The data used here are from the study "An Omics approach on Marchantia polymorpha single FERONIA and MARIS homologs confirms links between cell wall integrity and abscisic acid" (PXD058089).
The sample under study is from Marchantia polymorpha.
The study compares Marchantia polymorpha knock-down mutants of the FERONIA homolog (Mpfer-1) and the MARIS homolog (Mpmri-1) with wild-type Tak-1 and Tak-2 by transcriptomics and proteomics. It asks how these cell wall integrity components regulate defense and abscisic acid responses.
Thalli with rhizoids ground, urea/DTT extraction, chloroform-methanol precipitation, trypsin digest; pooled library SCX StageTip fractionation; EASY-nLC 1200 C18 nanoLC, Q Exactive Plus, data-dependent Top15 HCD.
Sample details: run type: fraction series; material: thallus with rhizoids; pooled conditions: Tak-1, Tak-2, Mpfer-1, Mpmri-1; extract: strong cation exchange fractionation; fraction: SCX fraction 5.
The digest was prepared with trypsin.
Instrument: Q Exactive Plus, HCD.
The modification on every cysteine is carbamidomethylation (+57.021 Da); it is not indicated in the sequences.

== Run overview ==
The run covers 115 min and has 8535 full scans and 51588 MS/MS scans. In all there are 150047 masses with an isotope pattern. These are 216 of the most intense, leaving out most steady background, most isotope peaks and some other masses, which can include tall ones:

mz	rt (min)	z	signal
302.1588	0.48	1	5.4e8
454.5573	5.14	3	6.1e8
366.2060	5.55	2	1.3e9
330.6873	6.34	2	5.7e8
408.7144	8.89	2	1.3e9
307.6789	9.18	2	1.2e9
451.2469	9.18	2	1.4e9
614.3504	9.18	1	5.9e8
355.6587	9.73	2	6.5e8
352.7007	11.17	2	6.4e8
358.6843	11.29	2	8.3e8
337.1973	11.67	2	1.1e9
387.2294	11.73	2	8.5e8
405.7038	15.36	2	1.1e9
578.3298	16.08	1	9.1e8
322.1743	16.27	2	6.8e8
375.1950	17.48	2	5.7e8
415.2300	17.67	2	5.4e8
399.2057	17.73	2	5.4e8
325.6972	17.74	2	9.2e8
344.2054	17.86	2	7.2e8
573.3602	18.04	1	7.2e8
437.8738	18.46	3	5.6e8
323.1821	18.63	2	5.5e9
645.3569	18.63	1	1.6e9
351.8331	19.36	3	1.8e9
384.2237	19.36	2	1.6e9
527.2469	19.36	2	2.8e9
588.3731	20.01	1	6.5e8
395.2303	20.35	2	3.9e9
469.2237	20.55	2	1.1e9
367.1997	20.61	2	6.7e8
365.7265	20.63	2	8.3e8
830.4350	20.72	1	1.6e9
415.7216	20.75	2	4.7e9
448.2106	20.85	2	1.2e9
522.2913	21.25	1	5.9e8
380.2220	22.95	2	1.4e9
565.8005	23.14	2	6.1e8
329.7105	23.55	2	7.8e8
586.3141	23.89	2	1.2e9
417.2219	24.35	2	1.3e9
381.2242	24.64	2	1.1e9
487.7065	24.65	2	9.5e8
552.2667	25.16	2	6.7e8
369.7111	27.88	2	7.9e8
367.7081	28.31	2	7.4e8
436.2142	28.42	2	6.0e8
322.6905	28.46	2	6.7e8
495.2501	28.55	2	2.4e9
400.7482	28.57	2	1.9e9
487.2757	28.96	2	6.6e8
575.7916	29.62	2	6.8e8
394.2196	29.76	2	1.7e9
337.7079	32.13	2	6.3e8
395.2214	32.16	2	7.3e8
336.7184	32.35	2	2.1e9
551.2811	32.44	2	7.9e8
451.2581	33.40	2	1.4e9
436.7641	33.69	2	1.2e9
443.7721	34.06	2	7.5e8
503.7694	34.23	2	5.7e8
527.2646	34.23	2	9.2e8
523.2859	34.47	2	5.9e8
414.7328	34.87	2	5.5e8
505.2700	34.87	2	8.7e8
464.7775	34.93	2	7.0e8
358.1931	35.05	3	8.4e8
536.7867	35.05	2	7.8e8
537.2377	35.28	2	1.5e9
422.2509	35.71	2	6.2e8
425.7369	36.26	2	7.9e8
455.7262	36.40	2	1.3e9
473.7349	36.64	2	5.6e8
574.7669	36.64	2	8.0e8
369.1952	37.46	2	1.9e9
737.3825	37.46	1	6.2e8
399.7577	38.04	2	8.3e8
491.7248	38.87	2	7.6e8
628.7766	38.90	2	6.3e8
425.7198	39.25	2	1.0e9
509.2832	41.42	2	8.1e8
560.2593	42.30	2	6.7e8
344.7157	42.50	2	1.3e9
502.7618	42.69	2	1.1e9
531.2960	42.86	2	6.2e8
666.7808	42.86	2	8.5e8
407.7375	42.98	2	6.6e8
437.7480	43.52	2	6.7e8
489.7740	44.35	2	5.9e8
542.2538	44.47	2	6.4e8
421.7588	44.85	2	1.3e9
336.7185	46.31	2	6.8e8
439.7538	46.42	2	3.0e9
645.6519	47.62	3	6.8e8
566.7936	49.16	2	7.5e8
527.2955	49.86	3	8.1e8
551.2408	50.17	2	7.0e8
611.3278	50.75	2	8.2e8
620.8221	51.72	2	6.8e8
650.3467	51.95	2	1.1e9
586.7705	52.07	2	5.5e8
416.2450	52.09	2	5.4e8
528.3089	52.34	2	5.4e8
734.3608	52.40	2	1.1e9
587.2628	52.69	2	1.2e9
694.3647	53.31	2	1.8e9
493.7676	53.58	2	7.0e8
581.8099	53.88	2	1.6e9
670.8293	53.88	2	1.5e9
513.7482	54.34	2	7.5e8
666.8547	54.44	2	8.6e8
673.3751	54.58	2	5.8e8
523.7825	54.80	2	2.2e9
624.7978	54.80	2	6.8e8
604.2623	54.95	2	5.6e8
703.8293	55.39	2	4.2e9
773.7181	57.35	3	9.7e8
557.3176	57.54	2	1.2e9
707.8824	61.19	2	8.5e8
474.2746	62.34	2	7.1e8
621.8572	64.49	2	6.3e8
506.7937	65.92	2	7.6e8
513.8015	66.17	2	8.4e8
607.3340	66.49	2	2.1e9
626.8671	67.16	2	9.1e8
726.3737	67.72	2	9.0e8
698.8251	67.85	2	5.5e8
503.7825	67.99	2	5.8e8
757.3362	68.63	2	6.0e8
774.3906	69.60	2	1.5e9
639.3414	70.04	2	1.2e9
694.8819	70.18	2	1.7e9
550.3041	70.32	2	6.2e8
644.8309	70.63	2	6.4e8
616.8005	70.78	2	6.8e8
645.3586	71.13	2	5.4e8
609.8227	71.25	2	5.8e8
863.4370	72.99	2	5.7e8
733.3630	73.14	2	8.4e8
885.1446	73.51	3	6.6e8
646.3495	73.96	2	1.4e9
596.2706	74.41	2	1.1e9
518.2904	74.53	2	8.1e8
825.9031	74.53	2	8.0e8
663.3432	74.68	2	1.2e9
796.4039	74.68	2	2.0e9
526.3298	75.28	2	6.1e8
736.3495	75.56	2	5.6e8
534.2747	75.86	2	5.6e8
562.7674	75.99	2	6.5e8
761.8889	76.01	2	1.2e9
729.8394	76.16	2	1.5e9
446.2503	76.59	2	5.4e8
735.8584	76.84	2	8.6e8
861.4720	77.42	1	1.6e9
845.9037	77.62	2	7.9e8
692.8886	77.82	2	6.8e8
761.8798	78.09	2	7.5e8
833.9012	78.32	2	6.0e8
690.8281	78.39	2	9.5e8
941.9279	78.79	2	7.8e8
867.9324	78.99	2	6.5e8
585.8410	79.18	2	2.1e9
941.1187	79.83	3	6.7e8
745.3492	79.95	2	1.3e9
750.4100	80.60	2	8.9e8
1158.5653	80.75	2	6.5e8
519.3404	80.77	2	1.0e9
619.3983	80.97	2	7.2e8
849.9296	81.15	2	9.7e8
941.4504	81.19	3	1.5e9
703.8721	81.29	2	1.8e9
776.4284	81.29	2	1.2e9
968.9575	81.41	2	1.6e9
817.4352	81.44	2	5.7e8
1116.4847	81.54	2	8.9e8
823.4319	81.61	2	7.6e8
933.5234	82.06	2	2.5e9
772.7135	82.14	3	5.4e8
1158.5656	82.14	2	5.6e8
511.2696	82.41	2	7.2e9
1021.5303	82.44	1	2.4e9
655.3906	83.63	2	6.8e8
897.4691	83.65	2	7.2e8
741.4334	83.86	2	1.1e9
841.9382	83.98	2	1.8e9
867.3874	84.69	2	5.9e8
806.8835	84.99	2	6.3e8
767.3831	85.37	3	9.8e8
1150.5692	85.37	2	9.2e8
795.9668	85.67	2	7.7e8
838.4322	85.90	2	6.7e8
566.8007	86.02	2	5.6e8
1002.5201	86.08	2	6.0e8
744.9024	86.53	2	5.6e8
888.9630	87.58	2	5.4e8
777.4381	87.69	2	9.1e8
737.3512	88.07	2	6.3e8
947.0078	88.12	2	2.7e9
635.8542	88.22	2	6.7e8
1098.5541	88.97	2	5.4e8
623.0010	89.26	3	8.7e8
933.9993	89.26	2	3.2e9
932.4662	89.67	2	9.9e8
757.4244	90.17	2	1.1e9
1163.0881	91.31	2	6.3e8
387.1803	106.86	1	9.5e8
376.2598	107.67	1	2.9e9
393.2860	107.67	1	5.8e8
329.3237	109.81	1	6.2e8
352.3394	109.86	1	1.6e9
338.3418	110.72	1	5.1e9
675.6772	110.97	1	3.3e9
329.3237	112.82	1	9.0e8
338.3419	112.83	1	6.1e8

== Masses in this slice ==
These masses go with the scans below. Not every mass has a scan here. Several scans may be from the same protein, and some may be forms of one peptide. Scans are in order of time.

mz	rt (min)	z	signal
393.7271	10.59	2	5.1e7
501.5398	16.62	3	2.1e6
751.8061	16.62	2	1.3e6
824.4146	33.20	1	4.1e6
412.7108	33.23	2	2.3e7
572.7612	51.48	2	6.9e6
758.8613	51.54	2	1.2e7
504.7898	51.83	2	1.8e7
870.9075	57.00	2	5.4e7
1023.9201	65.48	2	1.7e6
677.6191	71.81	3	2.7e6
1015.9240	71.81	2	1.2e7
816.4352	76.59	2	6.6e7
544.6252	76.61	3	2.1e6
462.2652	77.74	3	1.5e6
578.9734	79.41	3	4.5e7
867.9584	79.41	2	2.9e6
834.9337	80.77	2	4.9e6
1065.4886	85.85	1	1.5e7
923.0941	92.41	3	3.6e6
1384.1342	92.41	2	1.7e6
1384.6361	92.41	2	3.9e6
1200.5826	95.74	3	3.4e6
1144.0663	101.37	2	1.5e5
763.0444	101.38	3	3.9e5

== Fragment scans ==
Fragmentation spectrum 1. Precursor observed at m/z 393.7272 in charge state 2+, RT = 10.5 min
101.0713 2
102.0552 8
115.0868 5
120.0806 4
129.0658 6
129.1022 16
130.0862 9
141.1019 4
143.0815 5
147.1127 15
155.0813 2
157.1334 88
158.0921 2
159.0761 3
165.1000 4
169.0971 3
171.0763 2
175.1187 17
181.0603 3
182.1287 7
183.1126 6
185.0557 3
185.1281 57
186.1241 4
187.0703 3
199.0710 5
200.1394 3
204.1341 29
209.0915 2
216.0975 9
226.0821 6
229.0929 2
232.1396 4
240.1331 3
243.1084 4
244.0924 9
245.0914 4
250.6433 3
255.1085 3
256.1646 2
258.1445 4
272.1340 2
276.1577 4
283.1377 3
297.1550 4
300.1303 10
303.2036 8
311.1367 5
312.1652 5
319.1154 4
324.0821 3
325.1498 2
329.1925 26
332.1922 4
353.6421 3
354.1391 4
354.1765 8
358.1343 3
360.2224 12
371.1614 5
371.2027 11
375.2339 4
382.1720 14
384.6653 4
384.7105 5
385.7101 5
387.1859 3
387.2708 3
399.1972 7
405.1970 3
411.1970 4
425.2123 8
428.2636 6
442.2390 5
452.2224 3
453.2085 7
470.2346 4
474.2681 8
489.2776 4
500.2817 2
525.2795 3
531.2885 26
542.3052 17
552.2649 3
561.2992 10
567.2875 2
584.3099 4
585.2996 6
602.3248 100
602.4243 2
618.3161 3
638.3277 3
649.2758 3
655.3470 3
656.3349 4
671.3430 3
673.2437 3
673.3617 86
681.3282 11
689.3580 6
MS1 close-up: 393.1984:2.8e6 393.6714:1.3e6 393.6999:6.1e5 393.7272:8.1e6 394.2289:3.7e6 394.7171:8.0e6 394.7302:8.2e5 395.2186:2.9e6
Proposed sequence: IAAGNGVGK
Probability correct: 99%
Labelled peaks:
147.1127  y1
204.1341  y2
303.2036  y3
360.2224  y4
474.2681  y5
531.2885  y6
602.3248  y7
673.3617  y8
185.1281  b2
256.1646  b3
129.1022  y1-H2O
130.0862  y1-NH3
186.1241  y2-H2O
585.2996  y7-NH3
656.3349  y8-NH3
157.1334  a2
101.0713  int AG-CO
115.0868  int AA-CO
129.0658  int AG
143.0815  int AA
229.0929  int GNG
243.1084  int AGN
300.1303  int AGNG
Likely interfering peptide: NENVPGR, 2+, precursor 393.20. Ions: y1 175.1187, y2 232.1396, b2 244.0924, y3 329.1925, b3 358.1343, y4 428.2636, y5 542.3052, y6 671.3430

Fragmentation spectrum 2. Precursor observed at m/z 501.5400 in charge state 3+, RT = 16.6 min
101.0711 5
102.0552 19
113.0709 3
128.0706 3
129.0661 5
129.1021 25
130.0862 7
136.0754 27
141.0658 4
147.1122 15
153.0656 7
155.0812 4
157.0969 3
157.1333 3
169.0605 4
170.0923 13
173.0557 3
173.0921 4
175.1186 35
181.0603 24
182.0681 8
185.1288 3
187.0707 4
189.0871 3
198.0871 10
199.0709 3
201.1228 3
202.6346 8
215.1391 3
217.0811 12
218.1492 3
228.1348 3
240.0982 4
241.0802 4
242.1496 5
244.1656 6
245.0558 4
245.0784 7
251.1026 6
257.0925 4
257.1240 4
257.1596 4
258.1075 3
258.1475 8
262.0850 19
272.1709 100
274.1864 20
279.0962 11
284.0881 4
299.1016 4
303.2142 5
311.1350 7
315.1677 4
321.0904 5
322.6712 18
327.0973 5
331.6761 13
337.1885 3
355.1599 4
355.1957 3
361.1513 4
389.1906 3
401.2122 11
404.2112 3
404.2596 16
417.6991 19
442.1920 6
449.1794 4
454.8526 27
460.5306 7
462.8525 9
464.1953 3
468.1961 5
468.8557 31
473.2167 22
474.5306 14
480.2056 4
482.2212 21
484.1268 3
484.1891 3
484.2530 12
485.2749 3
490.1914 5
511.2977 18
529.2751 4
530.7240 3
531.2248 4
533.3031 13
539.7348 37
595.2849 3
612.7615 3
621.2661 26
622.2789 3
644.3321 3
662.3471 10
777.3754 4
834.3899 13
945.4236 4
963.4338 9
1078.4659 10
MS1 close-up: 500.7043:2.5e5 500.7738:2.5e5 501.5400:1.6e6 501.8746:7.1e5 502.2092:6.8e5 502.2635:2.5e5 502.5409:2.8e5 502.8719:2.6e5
Proposed sequence: NM(+15.99)YDEGDEETKR
Probability correct: 99%
Labelled peaks:
175.1186  y1
303.2142  y2
404.2596  y3
202.6346  y3²⁺
533.3031  y4
662.3471  y5
331.6761  y5²⁺
777.3754  y6
389.1906  y6²⁺
834.3899  y7
417.6991  y7²⁺
963.4338  y8
482.2212  y8²⁺
1078.4659  y9
539.7348  y9²⁺
621.2661  y10²⁺
262.0850  b2
258.1475  y4-H2O²⁺
644.3321  y5-H2O
322.6712  y5-H2O²⁺
945.4236  y8-H2O
473.2167  y8-H2O²⁺
530.7240  y9-H2O²⁺
531.2248  y9-NH3²⁺
612.7615  y10-NH3²⁺
198.0871  b2-CH4SO
245.0558  b2-NH3
361.1513  b3-CH4SO
480.2056  p-CH4SO³⁺
102.0552  E immonium
136.0754  Y immonium

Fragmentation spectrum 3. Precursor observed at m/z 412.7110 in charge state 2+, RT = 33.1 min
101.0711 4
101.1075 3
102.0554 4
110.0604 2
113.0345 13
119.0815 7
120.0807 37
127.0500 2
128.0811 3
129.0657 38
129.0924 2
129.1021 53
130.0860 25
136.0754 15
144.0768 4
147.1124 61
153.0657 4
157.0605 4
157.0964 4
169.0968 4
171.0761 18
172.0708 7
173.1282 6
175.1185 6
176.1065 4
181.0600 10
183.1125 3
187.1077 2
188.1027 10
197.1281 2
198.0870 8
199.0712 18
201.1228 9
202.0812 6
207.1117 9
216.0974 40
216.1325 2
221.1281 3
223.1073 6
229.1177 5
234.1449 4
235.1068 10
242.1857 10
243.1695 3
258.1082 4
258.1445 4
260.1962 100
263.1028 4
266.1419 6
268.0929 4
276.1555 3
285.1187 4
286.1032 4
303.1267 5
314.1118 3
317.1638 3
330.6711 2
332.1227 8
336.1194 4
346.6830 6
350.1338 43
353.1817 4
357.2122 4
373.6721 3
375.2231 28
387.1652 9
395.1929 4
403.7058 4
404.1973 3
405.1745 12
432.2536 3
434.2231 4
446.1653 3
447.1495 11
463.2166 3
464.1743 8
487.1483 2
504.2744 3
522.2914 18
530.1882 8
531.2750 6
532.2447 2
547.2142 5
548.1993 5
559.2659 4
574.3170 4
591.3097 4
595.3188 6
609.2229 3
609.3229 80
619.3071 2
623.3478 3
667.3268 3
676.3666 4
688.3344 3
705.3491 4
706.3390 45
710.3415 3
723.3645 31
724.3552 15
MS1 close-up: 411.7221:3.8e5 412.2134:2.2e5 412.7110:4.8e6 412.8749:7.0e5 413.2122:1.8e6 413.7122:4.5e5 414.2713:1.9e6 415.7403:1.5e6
Proposed sequence: TNSFDLK
Probability correct: 99%
Labelled peaks:
147.1124  y1
260.1962  y2
375.2231  y3
522.2914  y4
609.3229  y5
723.3645  y6
216.0974  b2
303.1267  b3
129.1021  y1-H2O
130.0860  y1-NH3
242.1857  y2-H2O
243.1695  y2-NH3
357.2122  y3-H2O
591.3097  y5-H2O
705.3491  y6-H2O
706.3390  y6-NH3
353.1817  y6-H2O²⁺
198.0870  b2-H2O
199.0712  b2-NH3
285.1187  b3-H2O
286.1032  b3-NH3
547.2142  b5-H2O
548.1993  b5-NH3
188.1027  a2
403.7058  p-H2O²⁺
404.1973  p-NH3²⁺
201.1228  int DL-CO
202.0812  int NS
207.1117  int SF-CO
229.1177  int DL
235.1068  int SF
263.1028  int FD
332.1227  int SFD-H2O
350.1338  int SFD
463.2166  int SFDL
464.1743  int NSFD
101.1075  K immonium
120.0807  F immonium

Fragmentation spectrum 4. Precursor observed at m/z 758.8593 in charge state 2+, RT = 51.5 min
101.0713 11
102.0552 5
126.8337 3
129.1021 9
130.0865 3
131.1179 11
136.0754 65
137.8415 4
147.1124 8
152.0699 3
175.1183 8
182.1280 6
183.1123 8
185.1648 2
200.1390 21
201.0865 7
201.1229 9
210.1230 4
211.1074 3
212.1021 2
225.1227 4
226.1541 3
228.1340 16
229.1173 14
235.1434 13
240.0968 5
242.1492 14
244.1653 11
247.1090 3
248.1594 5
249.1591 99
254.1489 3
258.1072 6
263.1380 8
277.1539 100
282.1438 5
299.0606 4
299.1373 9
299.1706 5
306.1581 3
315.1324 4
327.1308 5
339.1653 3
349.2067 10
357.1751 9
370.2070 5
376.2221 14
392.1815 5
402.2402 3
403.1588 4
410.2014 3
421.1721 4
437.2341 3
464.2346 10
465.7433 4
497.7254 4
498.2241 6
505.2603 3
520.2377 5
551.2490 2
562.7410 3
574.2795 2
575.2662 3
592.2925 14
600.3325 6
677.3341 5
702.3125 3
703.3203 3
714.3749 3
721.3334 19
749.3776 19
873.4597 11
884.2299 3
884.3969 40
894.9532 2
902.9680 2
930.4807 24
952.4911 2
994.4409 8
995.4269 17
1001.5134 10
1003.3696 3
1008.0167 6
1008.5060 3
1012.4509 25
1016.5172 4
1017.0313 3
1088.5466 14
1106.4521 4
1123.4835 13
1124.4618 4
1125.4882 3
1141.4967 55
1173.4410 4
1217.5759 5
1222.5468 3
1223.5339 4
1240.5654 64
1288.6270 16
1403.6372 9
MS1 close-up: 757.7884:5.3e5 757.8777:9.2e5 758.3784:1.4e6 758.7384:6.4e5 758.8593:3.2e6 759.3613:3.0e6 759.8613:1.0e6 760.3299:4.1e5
Proposed sequence: IYVEQYEQDTTK
Probability correct: 99%
Labelled peaks:
147.1124  y1
248.1594  y2
349.2067  y3
464.2346  y4
592.2925  y5
721.3334  y6
884.3969  y7
1012.4509  y8
1141.4967  y9
1240.5654  y10
1403.6372  y11
702.3125  y11²⁺
277.1539  b2
376.2221  b3
505.2603  b4
129.1021  y1-H2O
130.0865  y1-NH3
574.2795  y5-H2O
575.2662  y5-NH3
703.3203  y6-H2O
994.4409  y8-H2O
995.4269  y8-NH3
497.7254  y8-H2O²⁺
1123.4835  y9-H2O
1124.4618  y9-NH3
562.7410  y9-NH3²⁺
1222.5468  y10-H2O
1223.5339  y10-NH3
249.1591  a2
201.1229  int VE-CO
211.1074  int VE-H2O
229.1173  int VE
235.1434  int YV-CO
240.0968  int EQ-H2O
258.1072  int EQ
263.1380  int YV
339.1653  int VEQ-H2O
357.1751  int VEQ
392.1815  int YVE
403.1588  int EQY-H2O
421.1721  int EQY
520.2377  int YVEQ
101.0713  Q immonium
102.0552  E immonium
136.0754  Y immonium
Likely interfering peptide: QVAESAGPVCASALR, 2+, precursor 758.38. Ions: y1 175.1183, b2 228.1340, b3 299.1706, y6 677.3341, y8 873.4597, y9 930.4807, y10 1001.5134, y11 1088.5466, y13 1288.6270

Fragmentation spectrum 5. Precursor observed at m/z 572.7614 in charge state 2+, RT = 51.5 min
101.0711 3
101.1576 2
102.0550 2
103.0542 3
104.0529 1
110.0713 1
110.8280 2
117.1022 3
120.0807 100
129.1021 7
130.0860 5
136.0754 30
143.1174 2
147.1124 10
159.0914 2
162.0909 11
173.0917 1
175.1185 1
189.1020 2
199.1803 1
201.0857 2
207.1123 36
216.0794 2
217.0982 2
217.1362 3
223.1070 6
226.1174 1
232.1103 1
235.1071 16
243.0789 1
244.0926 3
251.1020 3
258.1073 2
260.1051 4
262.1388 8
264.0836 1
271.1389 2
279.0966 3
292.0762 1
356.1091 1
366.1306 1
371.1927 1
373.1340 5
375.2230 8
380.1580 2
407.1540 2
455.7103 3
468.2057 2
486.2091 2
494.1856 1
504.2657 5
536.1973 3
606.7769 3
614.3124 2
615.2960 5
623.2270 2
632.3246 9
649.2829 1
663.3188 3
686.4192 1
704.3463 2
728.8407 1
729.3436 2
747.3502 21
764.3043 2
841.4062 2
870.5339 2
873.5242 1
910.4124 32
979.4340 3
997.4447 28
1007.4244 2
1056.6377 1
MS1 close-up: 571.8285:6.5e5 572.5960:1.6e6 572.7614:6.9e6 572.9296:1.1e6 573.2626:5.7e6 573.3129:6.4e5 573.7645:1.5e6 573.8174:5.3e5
Proposed sequence: FSYDQELDK
Probability correct: 99%
Labelled peaks:
147.1124  y1
262.1388  y2
375.2230  y3
504.2657  y4
632.3246  y5
747.3502  y6
910.4124  y7
455.7103  y7²⁺
997.4447  y8
235.1071  b2
129.1021  y1-H2O
130.0860  y1-NH3
614.3124  y5-H2O
615.2960  y5-NH3
729.3436  y6-H2O
979.4340  y8-H2O
217.0982  b2-H2O
380.1580  b3-H2O
207.1123  a2
223.1070  int SY-CO
244.0926  int DQ
251.1020  int SY
258.1073  int QE
279.0966  int YD
366.1306  int SYD
371.1927  int QEL
373.1340  int DQE
407.1540  int YDQ
494.1856  int SYDQ
536.1973  int YDQE
101.0711  Q immonium
102.0550  E immonium
120.0807  F immonium
136.0754  Y immonium

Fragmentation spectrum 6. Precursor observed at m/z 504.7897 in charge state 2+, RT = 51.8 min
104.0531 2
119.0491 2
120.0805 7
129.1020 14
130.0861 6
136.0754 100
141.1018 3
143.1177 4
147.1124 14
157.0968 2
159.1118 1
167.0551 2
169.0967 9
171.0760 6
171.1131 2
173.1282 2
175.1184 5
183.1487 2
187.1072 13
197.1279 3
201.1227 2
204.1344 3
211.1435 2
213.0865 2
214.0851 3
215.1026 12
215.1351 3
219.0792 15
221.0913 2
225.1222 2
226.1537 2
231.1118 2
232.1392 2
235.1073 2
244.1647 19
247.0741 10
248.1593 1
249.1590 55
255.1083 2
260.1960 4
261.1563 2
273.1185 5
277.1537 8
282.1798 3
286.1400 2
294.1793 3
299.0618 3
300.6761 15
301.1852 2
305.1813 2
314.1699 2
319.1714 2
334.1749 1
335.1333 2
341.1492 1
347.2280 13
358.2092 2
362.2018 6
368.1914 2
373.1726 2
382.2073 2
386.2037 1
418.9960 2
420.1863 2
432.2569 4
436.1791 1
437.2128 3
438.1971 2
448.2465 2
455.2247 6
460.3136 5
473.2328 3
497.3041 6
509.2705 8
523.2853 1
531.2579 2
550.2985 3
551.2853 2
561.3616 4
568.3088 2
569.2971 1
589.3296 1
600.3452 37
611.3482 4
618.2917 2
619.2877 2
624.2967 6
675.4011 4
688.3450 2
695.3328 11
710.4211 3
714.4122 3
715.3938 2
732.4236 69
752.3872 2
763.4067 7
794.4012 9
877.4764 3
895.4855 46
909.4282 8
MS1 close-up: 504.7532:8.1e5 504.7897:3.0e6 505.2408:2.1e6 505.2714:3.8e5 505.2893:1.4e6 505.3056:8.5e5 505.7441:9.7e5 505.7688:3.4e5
Proposed sequence: IYGNTLSIK
Probability correct: 99%
Labelled peaks:
147.1124  y1
260.1960  y2
347.2280  y3
460.3136  y4
561.3616  y5
675.4011  y6
732.4236  y7
895.4855  y8
448.2465  y8²⁺
277.1537  b2
334.1749  b3
129.1020  y1-H2O
130.0861  y1-NH3
714.4122  y7-H2O
715.3938  y7-NH3
877.4764  y8-H2O
531.2579  b5-H2O
249.1590  a2
173.1282  int LS-CO
201.1227  int LS
221.0913  int YG
255.1083  int GNT-H2O
273.1185  int GNT
335.1333  int YGN
386.2037  int GNTL
436.1791  int YGNT
136.0754  Y immonium
Likely interfering peptide: VDVADFGTGK, 2+, precursor 504.75. Ions: y2 204.1344, b2 215.1026, y3 305.1813, b3 314.1699, y4 362.2018, y5 509.2705, y6 624.2967, y7 695.3328, y8 794.4012, y9 909.4282

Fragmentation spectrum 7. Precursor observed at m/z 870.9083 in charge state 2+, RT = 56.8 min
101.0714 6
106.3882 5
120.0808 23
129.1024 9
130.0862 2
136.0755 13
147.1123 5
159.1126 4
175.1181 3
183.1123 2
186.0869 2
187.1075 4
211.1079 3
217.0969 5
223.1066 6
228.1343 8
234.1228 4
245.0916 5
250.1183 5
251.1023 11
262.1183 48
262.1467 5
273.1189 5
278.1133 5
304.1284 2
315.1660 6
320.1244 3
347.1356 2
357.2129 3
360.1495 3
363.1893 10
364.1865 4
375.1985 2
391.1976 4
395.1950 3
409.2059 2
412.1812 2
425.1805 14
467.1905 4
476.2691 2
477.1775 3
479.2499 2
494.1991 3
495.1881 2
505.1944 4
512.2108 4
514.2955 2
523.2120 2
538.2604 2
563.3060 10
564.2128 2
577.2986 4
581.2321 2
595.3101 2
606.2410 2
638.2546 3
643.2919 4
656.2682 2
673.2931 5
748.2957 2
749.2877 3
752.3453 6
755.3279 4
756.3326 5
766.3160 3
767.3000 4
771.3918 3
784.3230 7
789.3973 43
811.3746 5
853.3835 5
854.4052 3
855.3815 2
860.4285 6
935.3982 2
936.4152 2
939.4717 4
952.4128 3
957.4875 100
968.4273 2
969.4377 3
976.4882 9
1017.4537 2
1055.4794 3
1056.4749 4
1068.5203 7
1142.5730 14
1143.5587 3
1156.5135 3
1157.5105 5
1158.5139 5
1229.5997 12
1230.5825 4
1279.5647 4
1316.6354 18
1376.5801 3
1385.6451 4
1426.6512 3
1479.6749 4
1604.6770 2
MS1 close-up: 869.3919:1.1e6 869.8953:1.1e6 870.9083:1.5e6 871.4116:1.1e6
Proposed sequence: FNYSSGQPAPESITDK
Probability correct: 99%
Labelled peaks:
147.1123  y1
363.1893  y3
476.2691  y4
563.3060  y5
789.3973  y7
860.4285  y8
957.4875  y9
479.2499  y9²⁺
1142.5730  y11
1229.5997  y12
1316.6354  y13
262.1183  b2
425.1805  b3
512.2108  b4
656.2682  b6
784.3230  b7
952.4128  b9
1479.6749  b14
129.1024  y1-H2O
130.0862  y1-NH3
771.3918  y7-H2O
939.4717  y9-H2O
1068.5203  y10-NH3
245.0916  b2-NH3
494.1991  b4-H2O
495.1881  b4-NH3
581.2321  b5-H2O
638.2546  b6-H2O
766.3160  b7-H2O
767.3000  b7-NH3
935.3982  b9-NH3
234.1228  a2
756.3326  a7
186.0869  int GQ
250.1183  int NY-CO
273.1189  int SGQ
278.1133  int NY
360.1495  int SSGQ
395.1950  int PAPE
595.3101  int PAPESI
643.2919  int PESITD
101.0714  Q immonium
120.0808  F immonium
136.0755  Y immonium
Likely interfering peptide: SYLAM(+15.99)TSGGVGAYSDSR, 2+, precursor 869.39. Ions: y1 175.1181, b2 251.1023, b3 364.1865, y7 755.3279, y8 854.4052, y11 1055.4794, y12 1156.5135

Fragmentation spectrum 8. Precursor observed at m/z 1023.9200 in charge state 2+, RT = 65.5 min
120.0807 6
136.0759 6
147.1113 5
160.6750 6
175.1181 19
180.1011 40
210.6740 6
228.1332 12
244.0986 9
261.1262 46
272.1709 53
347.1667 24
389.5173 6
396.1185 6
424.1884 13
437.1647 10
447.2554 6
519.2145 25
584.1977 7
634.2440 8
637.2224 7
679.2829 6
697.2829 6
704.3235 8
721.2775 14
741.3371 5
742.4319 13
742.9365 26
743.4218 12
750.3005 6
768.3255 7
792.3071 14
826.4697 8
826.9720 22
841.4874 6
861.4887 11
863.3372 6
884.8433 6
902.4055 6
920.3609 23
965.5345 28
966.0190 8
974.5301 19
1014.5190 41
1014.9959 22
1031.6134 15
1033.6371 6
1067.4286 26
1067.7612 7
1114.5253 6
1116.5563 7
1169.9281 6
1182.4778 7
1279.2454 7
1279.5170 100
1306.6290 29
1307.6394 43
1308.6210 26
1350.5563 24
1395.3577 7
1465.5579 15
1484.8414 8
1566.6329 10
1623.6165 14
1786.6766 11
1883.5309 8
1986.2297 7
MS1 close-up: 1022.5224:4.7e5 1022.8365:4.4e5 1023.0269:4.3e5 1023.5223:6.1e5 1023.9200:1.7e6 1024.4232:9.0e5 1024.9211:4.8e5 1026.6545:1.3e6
Proposed sequence: IM(+15.99)YGTDAPDFGAASDGDGDR
Probability correct: 99%
Labelled peaks:
175.1181  y1
347.1667  y3
519.2145  y5
634.2440  y6
721.2775  y7
792.3071  y8
863.3372  y9
920.3609  y10
1067.4286  y11
1182.4778  y12
1279.5170  y13
1350.5563  y14
1465.5579  y15
1566.6329  y16
261.1262  b2
424.1884  b3
697.2829  b6
768.3255  b7
884.8433  y18-H2O²⁺
679.2829  b6-H2O
704.3235  b7-CH4SO
750.3005  b7-H2O
437.1647  int YGTD
120.0807  F immonium
136.0759  Y immonium

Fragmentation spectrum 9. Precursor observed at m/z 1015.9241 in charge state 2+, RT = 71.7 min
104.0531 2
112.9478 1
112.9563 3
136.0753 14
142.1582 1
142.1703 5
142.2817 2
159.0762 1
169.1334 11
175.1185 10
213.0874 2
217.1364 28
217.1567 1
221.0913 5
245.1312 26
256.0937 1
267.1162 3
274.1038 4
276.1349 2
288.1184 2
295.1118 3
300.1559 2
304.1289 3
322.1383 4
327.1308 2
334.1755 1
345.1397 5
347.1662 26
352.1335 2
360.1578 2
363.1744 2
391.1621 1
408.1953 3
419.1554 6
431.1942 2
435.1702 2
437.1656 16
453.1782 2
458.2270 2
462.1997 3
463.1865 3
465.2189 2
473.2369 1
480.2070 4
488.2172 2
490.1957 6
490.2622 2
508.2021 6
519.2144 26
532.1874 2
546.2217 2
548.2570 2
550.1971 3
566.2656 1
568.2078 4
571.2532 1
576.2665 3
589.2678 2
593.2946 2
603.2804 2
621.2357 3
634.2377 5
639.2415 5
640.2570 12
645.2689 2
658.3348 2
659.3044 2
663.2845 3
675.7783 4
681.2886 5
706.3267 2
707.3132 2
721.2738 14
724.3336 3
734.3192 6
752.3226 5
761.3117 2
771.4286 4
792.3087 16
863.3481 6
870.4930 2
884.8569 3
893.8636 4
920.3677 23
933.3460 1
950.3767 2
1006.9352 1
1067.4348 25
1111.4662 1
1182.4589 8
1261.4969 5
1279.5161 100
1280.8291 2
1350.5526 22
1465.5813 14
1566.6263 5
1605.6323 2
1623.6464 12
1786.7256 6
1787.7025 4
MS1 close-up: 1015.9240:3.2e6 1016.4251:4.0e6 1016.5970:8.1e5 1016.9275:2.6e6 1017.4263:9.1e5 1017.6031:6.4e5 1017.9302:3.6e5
Relative to scan 8, the neutral mass is about 15.99 Da lighter. Recurring here: scan 8's y9, y10, y11, y12, y13, y14, y15 and y16. Shifted by that mass: that scan's b2 to 245.1312, b3 to 408.1953, b6 to 681.2886, b7 to 752.3226.
Proposed sequence: IMYGTDAPDFGAASDGDGDR
Probability correct: 99%
Labelled peaks:
175.1185  y1
347.1662  y3
519.2144  y5
634.2377  y6
721.2738  y7
792.3087  y8
863.3481  y9
920.3677  y10
1067.4348  y11
1182.4589  y12
1279.5161  y13
640.2570  y13²⁺
1350.5526  y14
675.7783  y14²⁺
1465.5813  y15
1566.6263  y16
1623.6464  y17
1786.7256  y18
893.8636  y18²⁺
245.1312  b2
408.1953  b3
465.2189  b4
566.2656  b5
681.2886  b6
752.3226  b7
1111.4662  b10
1261.4969  y13-H2O
1605.6323  y17-H2O
884.8569  y18-H2O²⁺
950.3767  y19-H2O²⁺
548.2570  b5-H2O
663.2845  b6-H2O
734.3192  b7-H2O
217.1364  a2
724.3336  a7
159.0762  int GT
213.0874  int PD
221.0913  int YG
256.0937  int GTD-H2O
267.1162  int MY-CO
274.1038  int GTD
276.1349  int FGA
288.1184  int TDA
295.1118  int MY
304.1289  int YGT-H2O
322.1383  int YGT
345.1397  int GTDA
352.1335  int MYG
391.1621  int DFGA
431.1942  int APDF
437.1656  int YGTD
453.1782  int MYGT
104.0531  M immonium
136.0753  Y immonium

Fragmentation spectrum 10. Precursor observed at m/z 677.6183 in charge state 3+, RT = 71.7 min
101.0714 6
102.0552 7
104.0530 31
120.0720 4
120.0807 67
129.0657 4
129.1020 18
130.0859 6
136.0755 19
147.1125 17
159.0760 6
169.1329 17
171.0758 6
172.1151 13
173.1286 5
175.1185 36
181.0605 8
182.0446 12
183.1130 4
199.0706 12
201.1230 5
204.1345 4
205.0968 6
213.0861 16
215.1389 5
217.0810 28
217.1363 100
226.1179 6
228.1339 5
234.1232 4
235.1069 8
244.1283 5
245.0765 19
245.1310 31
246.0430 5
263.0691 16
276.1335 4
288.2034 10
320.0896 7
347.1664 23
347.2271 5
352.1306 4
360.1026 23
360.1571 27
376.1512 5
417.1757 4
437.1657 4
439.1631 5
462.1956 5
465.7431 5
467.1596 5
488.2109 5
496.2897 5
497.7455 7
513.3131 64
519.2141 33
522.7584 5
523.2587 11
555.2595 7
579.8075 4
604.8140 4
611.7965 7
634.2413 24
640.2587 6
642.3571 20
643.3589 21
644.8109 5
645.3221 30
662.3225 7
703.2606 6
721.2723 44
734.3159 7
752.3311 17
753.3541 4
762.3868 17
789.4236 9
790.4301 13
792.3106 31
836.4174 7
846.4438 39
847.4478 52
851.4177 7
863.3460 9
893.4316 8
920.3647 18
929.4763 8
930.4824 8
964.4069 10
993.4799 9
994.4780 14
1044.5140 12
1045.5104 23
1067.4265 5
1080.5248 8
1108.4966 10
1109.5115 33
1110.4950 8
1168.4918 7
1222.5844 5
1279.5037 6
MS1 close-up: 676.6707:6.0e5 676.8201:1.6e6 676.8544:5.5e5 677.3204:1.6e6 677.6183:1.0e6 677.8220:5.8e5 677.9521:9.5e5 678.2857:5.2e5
The same neutral mass as scan 9, at another charge and at about the same time. Shared peaks include that scan's y6, y7, y8, y9, y10, y11, y13 and y13²⁺.
Proposed sequence: IMYGTDAPDFGAASDGDGDR
Probability correct: 99%
Labelled peaks:
175.1185  y1
347.1664  y3
462.1956  y4
519.2141  y5
634.2413  y6
721.2723  y7
792.3106  y8
863.3460  y9
920.3647  y10
1067.4265  y11
1279.5037  y13
640.2587  y13²⁺
245.1310  b2
752.3311  b7
964.4069  b9
1168.4918  b11
703.2606  y7-H2O
352.1306  y7-H2O²⁺
734.3159  b7-H2O
217.1363  a2
276.1335  int FGA
360.1571  int PDF
417.1757  int PDFG
437.1657  int YGTD
488.2109  int PDFGA
104.0530  M immonium
120.0807  F immonium
136.0755  Y immonium
Likely interfering peptide: DEDFSIDKTQGFQGDSLK, 3+, precursor 677.32. Ions: y1 147.1125, b2 245.0765, y3 347.2271, b3 360.1026, y8 851.4177, y10 1080.5248

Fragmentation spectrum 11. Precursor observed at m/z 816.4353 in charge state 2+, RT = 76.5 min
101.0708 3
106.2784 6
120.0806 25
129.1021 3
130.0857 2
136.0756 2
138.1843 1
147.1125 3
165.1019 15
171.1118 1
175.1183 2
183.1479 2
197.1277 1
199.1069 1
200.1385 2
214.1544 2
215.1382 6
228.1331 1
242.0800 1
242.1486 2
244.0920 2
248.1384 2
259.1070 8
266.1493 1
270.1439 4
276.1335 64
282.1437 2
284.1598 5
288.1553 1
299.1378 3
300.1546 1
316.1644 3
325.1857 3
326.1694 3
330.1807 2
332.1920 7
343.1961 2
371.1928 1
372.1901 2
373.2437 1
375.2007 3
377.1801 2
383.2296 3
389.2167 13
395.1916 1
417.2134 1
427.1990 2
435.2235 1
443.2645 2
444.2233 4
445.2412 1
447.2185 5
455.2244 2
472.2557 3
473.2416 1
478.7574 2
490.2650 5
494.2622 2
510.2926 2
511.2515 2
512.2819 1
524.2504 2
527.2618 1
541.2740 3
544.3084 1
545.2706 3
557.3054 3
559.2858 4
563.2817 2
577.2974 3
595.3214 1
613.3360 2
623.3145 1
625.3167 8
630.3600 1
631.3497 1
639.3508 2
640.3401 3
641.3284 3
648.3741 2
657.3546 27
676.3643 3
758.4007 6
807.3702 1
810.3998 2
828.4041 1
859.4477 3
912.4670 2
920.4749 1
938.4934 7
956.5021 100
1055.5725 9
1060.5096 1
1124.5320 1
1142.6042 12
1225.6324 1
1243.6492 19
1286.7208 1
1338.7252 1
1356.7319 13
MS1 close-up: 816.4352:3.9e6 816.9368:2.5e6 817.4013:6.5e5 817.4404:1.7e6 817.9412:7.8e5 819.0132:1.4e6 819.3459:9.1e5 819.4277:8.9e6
Proposed sequence: FQITSVPTTPIDGQK
Probability correct: 99%
Labelled peaks:
147.1125  y1
332.1920  y3
447.2185  y4
657.3546  y6
758.4007  y7
859.4477  y8
956.5021  y9
478.7574  y9²⁺
1055.5725  y10
1142.6042  y11
1243.6492  y12
1356.7319  y13
276.1335  b2
389.2167  b3
490.2650  b4
577.2974  b5
676.3643  b6
129.1021  y1-H2O
130.0857  y1-NH3
639.3508  y6-H2O
371.1928  y7-NH3²⁺
938.4934  y9-H2O
1225.6324  y12-H2O
1338.7252  y13-H2O
259.1070  b2-NH3
372.1901  b3-NH3
472.2557  b4-H2O
473.2416  b4-NH3
559.2858  b5-H2O
248.1384  a2
648.3741  a6
171.1118  int PT-CO
197.1277  int VP
199.1069  int PT
214.1544  int QI-CO
215.1382  int IT
242.1486  int QI
266.1493  int SVP-H2O
270.1439  int TSV-H2O
282.1437  int PTT-H2O
284.1598  int SVP
288.1553  int TSV
300.1546  int PTT
325.1857  int QIT-H2O
326.1694  int PID
343.1961  int QIT
510.2926  int PTTPI
511.2515  int PIDGQ
625.3167  int PTTPID
101.0708  Q immonium
120.0806  F immonium

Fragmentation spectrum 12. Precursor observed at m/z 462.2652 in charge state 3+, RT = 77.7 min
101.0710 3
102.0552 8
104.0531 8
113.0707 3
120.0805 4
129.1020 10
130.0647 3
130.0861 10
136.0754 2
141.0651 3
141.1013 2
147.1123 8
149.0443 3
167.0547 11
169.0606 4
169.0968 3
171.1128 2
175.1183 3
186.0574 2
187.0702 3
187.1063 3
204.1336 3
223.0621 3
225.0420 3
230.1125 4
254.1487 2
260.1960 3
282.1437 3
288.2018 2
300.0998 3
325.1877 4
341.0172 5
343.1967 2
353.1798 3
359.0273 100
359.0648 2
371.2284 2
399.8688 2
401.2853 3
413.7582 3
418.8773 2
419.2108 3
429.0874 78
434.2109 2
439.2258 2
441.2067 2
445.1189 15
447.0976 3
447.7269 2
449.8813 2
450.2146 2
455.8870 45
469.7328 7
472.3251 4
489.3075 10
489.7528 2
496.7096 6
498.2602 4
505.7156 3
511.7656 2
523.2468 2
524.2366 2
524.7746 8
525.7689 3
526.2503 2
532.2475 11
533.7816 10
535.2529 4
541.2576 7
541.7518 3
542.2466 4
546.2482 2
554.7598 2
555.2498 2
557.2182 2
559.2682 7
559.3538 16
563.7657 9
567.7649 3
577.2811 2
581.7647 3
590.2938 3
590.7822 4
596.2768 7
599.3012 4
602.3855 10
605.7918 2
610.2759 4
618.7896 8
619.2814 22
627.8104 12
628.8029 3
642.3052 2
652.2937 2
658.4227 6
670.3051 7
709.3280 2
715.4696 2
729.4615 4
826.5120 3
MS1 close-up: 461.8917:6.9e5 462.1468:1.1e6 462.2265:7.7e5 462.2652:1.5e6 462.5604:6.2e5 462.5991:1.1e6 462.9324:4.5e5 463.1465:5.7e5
Proposed sequence: EGIASTPAVSAIIR
Probability correct: 90%
Labelled peaks:
175.1183  y1
288.2018  y2
401.2853  y3
472.3251  y4
559.3538  y5
658.4227  y6
729.4615  y7
826.5120  y8
413.7582  y8²⁺
187.0702  b2
559.2682  b6
169.0606  b2-H2O
282.1437  b3-H2O
353.1798  b4-H2O
541.2576  b6-H2O
102.0552  a1

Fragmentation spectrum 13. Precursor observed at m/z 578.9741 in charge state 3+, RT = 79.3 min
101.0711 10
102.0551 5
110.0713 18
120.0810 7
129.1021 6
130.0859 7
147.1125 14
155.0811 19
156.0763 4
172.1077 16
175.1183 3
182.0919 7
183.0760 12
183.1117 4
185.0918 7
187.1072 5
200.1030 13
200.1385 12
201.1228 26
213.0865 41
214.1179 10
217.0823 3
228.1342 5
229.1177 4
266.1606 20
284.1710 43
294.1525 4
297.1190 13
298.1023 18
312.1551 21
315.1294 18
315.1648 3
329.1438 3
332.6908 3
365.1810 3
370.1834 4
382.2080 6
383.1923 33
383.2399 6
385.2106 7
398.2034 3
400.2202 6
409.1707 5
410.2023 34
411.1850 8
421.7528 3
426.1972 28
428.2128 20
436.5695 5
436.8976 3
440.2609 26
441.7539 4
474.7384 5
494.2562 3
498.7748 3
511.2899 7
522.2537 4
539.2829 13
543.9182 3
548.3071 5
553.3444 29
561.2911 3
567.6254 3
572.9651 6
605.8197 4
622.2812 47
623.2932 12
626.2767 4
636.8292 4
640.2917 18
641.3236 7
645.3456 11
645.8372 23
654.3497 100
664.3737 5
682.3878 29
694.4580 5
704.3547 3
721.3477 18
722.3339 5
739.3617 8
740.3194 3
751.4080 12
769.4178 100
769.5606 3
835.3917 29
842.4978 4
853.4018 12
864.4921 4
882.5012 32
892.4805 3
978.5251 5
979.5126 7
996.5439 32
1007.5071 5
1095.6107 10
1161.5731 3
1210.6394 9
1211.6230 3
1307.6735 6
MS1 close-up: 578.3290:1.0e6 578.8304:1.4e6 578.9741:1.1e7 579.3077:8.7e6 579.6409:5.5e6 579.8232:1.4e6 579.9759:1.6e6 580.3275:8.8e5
Proposed sequence: QADIPDVNLSELGVHK
Probability correct: 99%
Labelled peaks:
147.1125  y1
284.1710  y2
383.2399  y3
440.2609  y4
553.3444  y5
682.3878  y6
769.4178  y7
385.2106  y7²⁺
882.5012  y8
441.7539  y8²⁺
996.5439  y9
498.7748  y9²⁺
1095.6107  y10
548.3071  y10²⁺
1210.6394  y11
605.8197  y11²⁺
654.3497  y12²⁺
200.1030  b2
315.1294  b3
428.2128  b4
640.2917  b6
739.3617  b7
853.4018  b8
129.1021  y1-H2O
130.0859  y1-NH3
266.1606  y2-H2O
664.3737  y6-H2O
332.6908  y6-H2O²⁺
751.4080  y7-H2O
864.4921  y8-H2O
978.5251  y9-H2O
979.5126  y9-NH3
645.3456  y12-H2O²⁺
645.8372  y12-NH3²⁺
182.0919  b2-H2O
183.0760  b2-NH3
297.1190  b3-H2O
298.1023  b3-NH3
410.2023  b4-H2O
411.1850  b4-NH3
622.2812  b6-H2O
721.3477  b7-H2O
722.3339  b7-NH3
835.3917  b8-H2O
101.0711  a1
172.1077  a2
400.2202  a4
572.9651  p-H2O³⁺
183.1117  int LS-H2O
185.0918  int PD-CO
200.1385  int NL-CO
201.1228  int LS
213.0865  int PD
214.1179  int VN
217.0823  int SE
228.1342  int NL
229.1177  int DI
294.1525  int GVH
312.1551  int PDV
315.1648  int NLS
329.1438  int DVN
426.1972  int PDVN
539.2829  int PDVNL
102.0551  E immonium
110.0713  H immonium

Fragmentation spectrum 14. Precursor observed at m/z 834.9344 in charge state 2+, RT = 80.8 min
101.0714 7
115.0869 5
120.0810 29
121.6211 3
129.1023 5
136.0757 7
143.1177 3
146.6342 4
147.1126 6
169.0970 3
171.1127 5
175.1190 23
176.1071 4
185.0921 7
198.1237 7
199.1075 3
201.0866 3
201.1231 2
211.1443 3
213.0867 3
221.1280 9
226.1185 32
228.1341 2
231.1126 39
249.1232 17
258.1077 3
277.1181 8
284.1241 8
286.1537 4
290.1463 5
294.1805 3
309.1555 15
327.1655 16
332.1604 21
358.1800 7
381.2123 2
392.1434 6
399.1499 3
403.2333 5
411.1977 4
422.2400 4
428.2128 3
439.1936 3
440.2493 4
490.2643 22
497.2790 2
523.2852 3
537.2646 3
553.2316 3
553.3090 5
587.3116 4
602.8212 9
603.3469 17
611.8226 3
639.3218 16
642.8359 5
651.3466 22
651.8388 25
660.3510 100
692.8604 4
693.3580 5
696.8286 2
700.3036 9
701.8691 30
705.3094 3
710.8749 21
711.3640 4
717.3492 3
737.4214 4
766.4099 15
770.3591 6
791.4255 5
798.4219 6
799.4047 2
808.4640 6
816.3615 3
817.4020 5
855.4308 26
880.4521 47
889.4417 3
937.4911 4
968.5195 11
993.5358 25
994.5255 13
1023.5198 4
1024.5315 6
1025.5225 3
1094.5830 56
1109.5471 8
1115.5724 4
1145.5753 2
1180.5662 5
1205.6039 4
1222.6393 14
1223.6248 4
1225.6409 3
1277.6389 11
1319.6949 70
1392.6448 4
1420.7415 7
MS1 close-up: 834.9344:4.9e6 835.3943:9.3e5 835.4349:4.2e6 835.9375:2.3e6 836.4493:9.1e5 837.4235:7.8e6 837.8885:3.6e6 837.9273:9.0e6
Proposed sequence: FTTPQTINYISLDR
Probability correct: 99%
Labelled peaks:
175.1190  y1
290.1463  y2
403.2333  y3
490.2643  y4
603.3469  y5
766.4099  y6
880.4521  y7
993.5358  y8
1094.5830  y9
1222.6393  y10
611.8226  y10²⁺
1319.6949  y11
660.3510  y11²⁺
1420.7415  y12
710.8749  y12²⁺
249.1232  b2
602.8212  y10-H2O²⁺
651.3466  y11-H2O²⁺
651.8388  y11-NH3²⁺
701.8691  y12-H2O²⁺
231.1126  b2-H2O
332.1604  b3-H2O
221.1280  a2
171.1127  int TP-CO
198.1237  int PQ-CO
199.1075  int TP
201.1231  int IS
226.1185  int PQ
228.1341  int IN
309.1555  int TPQ-H2O
327.1655  int TPQ
428.2128  int TTPQ
440.2493  int PQTI
101.0714  Q immonium
120.0810  F immonium
136.0757  Y immonium
Likely interfering peptide: FEDPADGEAALTASFK, 2+, precursor 834.89. Ions: y1 147.1126, b2 277.1181, y2 294.1805, y3 381.2123, b3 392.1434, y7 737.4214, y10 994.5255, y11 1109.5471, y13 1277.6389

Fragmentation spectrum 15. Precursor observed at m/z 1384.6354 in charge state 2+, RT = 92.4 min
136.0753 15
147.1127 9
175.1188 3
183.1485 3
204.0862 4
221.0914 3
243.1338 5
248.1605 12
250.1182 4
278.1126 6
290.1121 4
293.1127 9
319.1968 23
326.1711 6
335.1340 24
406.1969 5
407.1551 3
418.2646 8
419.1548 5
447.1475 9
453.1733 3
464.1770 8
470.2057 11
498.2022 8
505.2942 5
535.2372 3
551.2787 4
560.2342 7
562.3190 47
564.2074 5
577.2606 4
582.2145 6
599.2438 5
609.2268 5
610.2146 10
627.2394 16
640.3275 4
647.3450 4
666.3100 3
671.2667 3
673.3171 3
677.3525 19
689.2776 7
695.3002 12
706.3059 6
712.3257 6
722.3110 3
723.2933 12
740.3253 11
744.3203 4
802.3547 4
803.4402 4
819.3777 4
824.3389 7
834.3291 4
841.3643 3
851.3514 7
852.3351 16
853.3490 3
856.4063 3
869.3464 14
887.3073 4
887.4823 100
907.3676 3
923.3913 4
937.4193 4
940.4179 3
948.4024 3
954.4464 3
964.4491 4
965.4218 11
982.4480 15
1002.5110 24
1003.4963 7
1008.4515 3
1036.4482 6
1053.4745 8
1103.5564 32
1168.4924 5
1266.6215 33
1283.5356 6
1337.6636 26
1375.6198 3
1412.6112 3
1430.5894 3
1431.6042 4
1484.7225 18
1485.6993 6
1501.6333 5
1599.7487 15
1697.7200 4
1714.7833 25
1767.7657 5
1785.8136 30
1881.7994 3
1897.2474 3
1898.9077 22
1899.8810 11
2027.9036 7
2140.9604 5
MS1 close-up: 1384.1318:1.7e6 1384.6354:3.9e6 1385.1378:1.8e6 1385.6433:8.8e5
Proposed sequence: YGNYELELADDFAYTDPIDGSVATK with an M+1 precursor
Probability correct: 99%
Labelled peaks:
147.1127  y1
248.1605  y2
319.1968  y3
418.2646  y4
505.2942  y5
562.3190  y6
677.3525  y7
887.4823  y9
1002.5110  y10
1103.5564  y11
1266.6215  y12
1337.6636  y13
1484.7225  y14
1599.7487  y15
1714.7833  y16
1785.8136  y17
1898.9077  y18
221.0914  b2
335.1340  b3
498.2022  b4
627.2394  b5
740.3253  b6
982.4480  b8
1053.4745  b9
1283.5356  b11
1430.5894  b12
1501.6333  b13
609.2268  b5-H2O
610.2146  b5-NH3
722.3110  b6-H2O
723.2933  b6-NH3
851.3514  b7-H2O
852.3351  b7-NH3
964.4491  b8-H2O
965.4218  b8-NH3
1036.4482  b9-NH3
1412.6112  b12-H2O
470.2057  a4
599.2438  a5
712.3257  a6
1375.6198  p-NH3²⁺
243.1338  int EL
250.1182  int NY-CO
278.1126  int NY
293.1127  int YE
326.1711  int DPI
406.1969  int YEL
407.1551  int NYE
464.1770  int GNYE
535.2372  int YELE
136.0753  Y immonium
1431.6042  b12 isotope

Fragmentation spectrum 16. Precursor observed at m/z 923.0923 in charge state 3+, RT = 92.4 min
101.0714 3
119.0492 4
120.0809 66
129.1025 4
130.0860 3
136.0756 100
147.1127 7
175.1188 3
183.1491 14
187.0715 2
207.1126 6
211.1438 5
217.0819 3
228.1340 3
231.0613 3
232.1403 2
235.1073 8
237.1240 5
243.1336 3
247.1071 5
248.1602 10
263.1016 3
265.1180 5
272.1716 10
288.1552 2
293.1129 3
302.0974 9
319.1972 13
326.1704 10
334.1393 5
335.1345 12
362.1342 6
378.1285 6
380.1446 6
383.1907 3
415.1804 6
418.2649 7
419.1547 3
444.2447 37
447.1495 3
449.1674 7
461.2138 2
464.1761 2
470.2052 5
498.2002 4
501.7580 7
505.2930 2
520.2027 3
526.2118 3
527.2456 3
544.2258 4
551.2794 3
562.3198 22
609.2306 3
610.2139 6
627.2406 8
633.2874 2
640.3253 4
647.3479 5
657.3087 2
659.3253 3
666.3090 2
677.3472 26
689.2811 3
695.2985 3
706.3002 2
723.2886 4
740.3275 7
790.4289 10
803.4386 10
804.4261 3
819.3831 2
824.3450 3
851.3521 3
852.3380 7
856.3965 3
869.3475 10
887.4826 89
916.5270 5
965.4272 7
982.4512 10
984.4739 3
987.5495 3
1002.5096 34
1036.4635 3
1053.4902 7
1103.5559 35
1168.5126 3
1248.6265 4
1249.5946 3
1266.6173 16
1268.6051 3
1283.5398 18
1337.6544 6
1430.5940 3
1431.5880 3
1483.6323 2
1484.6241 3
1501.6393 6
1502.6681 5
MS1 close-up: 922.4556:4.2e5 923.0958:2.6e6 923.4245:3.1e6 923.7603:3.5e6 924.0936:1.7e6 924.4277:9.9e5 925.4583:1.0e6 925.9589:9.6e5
Proposed sequence: YGNYELELADDFAYTDPIDGSVATK
Probability correct: 99%
Labelled peaks:
147.1127  y1
248.1602  y2
319.1972  y3
418.2649  y4
505.2930  y5
562.3198  y6
677.3472  y7
790.4289  y8
887.4826  y9
444.2447  y9²⁺
1002.5096  y10
501.7580  y10²⁺
1103.5559  y11
1266.6173  y12
1337.6544  y13
335.1345  b3
498.2002  b4
627.2406  b5
740.3275  b6
982.4512  b8
1053.4902  b9
1168.5126  b10
1283.5398  b11
1501.6393  b13
129.1025  y1-H2O
130.0860  y1-NH3
1249.5946  y12-NH3
609.2306  b5-H2O
610.2139  b5-NH3
851.3521  b7-H2O
852.3380  b7-NH3
965.4272  b8-NH3
1036.4635  b9-NH3
1483.6323  b13-H2O
1484.6241  b13-NH3
470.2052  a4
183.1491  int PI-CO
187.0715  int AD
207.1126  int AY-CO
211.1438  int PI
217.0819  int TD
231.0613  int DD
235.1073  int AY
237.1240  int YT-CO
243.1336  int EL
247.1071  int YT-H2O
263.1016  int DF
265.1180  int YT
293.1129  int YE
302.0974  int ADD
326.1704  int DPI
334.1393  int DFA
362.1342  int YTD-H2O
378.1285  int DDF
380.1446  int YTD
383.1907  int PIDG
415.1804  int LADD
449.1674  int ADDF
464.1761  int GNYE
120.0809  F immonium
136.0756  Y immonium

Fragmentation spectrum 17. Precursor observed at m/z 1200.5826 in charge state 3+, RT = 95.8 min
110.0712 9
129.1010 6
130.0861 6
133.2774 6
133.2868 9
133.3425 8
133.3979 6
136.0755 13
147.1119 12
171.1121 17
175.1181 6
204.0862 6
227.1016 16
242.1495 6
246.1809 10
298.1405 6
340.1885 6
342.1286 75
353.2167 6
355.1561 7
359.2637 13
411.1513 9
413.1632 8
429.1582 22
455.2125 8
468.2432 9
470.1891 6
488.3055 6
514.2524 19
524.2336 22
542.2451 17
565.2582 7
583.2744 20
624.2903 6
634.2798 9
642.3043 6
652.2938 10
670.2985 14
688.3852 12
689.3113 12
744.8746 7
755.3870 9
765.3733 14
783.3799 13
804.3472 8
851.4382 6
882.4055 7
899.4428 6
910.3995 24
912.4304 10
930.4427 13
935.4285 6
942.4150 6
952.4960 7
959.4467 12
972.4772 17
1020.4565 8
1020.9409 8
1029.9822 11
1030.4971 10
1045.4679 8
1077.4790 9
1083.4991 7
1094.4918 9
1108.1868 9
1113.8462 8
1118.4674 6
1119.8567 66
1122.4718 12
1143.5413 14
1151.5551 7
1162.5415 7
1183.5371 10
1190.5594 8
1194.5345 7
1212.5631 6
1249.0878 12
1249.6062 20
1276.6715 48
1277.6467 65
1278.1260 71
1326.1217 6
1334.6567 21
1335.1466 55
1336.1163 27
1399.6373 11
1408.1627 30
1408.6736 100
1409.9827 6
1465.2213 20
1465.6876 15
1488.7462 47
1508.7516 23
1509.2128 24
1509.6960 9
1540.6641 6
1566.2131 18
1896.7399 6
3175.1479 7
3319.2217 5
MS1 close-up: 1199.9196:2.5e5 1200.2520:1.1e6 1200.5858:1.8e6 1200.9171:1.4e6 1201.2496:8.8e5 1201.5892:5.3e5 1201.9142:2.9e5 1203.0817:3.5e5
Proposed sequence: LGAPEDSIFN(+0.98)GVPLEDFGGGHPDPNLTYAEELVK with an M+1 precursor
Probability correct: 90%
Labelled peaks:
147.1119  y1
246.1809  y2
359.2637  y3
488.3055  y4
688.3852  y6
851.4382  y7
952.4960  y8
1276.6715  y11
1488.7462  y13
744.8746  y13²⁺
972.4772  y18²⁺
1029.9822  y19²⁺
1094.4918  y20²⁺
1277.6467  y24²⁺
1335.1466  y25²⁺
1408.6736  y26²⁺
1465.2213  y27²⁺
1508.7516  y28²⁺
1119.8567  y31³⁺
1143.5413  y32³⁺
1162.5415  y33³⁺
171.1121  b2
242.1495  b3
468.2432  b5
583.2744  b6
670.2985  b7
783.3799  b8
930.4427  b9
1045.4679  b10
129.1010  y1-H2O
130.0861  y1-NH3
1190.5594  y22-H2O²⁺
1326.1217  y25-H2O²⁺
565.2582  b6-H2O
652.2938  b7-H2O
765.3733  b8-H2O
912.4304  b9-H2O
642.3043  a7
755.3870  a8
227.1016  int PE
298.1405  int APE
342.1286  int PED
413.1632  int APED
429.1582  int PEDS
455.2125  int PLED
542.2451  int PEDSI
689.3113  int PEDSIF
110.0712  H immonium
136.0755  Y immonium

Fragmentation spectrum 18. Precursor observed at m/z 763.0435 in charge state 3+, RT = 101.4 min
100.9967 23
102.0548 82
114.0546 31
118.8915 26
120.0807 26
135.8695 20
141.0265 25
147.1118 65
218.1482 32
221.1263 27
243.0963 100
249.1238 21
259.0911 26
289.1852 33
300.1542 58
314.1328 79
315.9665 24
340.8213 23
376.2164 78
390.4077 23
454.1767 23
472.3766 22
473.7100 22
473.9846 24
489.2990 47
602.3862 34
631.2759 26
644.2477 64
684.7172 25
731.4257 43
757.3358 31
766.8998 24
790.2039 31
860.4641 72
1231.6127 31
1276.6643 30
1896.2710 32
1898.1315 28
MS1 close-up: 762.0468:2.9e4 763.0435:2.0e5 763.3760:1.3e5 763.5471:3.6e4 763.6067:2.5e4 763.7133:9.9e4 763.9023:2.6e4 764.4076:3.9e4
Proposed sequence: (+42.01)-AEASNEIADLEELEELLSAAK
Probability correct: 99%
Labelled peaks:
147.1118  y1
218.1482  y2
289.1852  y3
376.2164  y4
489.2990  y5
602.3862  y6
731.4257  y7
860.4641  y8
114.0546  b1
243.0963  b2
314.1328  b3
644.2477  b6
757.3358  b7
259.0911  int EE
300.1542  int IAD
102.0548  E immonium

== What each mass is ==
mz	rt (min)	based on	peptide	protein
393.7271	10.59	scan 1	IAAGNGVGK	PGM1
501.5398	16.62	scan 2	NM(+15.99)YDEGDEETKR	Calcyclin-binding protein (A0A176WMU5)
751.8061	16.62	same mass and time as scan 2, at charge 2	NM(+15.99)YDEGDEETKR	Calcyclin-binding protein (A0A176WMU5)
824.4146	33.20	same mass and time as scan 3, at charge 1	TNSFDLK	Calcyclin-binding protein (A0A176WMU5)
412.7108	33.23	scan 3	TNSFDLK	Calcyclin-binding protein (A0A176WMU5)
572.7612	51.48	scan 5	FSYDQELDK	Calcyclin-binding protein (A0A176WMU5)
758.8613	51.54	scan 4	IYVEQYEQDTTK	PGM1
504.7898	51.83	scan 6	IYGNTLSIK	PGM1
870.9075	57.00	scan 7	FNYSSGQPAPESITDK	PGM1
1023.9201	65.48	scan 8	IM(+15.99)YGTDAPDFGAASDGDGDR	PGM1
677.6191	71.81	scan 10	IMYGTDAPDFGAASDGDGDR	PGM1
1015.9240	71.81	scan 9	IMYGTDAPDFGAASDGDGDR	PGM1
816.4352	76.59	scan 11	FQITSVPTTPIDGQK	PGM1
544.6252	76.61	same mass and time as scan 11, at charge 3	FQITSVPTTPIDGQK	PGM1
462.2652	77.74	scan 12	EGIASTPAVSAIIR	PGM1
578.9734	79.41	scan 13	QADIPDVNLSELGVHK	PGM1
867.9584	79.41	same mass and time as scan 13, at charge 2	QADIPDVNLSELGVHK	PGM1
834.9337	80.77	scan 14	FTTPQTINYISLDR	Calcyclin-binding protein (A0A176WMU5)
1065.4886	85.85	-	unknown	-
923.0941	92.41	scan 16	YGNYELELADDFAYTDPIDGSVATK	PGM1
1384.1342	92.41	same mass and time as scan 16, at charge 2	YGNYELELADDFAYTDPIDGSVATK	PGM1
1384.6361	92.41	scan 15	YGNYELELADDFAYTDPIDGSVATK with an M+1 precursor	PGM1
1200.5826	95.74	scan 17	LGAPEDSIFN(+0.98)GVPLEDFGGGHPDPNLTYAEELVK with an M+1 precursor	PGM1
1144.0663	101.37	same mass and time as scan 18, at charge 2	(+42.01)-AEASNEIADLEELEELLSAAK	Calcyclin-binding protein (A0A176WMU5)
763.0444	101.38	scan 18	(+42.01)-AEASNEIADLEELEELLSAAK	Calcyclin-binding protein (A0A176WMU5)

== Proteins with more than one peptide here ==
- Scans 1, 4, 6, 7, 8, 9, 10, 11, 12, 13, 15, 16 and 17: 10 peptides of Phosphoglucomutase 1, chloroplastic (PGM1, A0A2R6W0K6). These scans cover residues 97-111, 171-179, 185-198, 225-249, 253-268, 328-381, 553-577 and 606-617 of its 652 residues.
- Scans 2, 3, 5, 14 and 18: 5 peptides of Calcyclin-binding protein (AXG93_1593s1530, A0A176WMU5). These scans cover residues 2-22, 158-180, 201-207 and 283-294 of its 318 residues.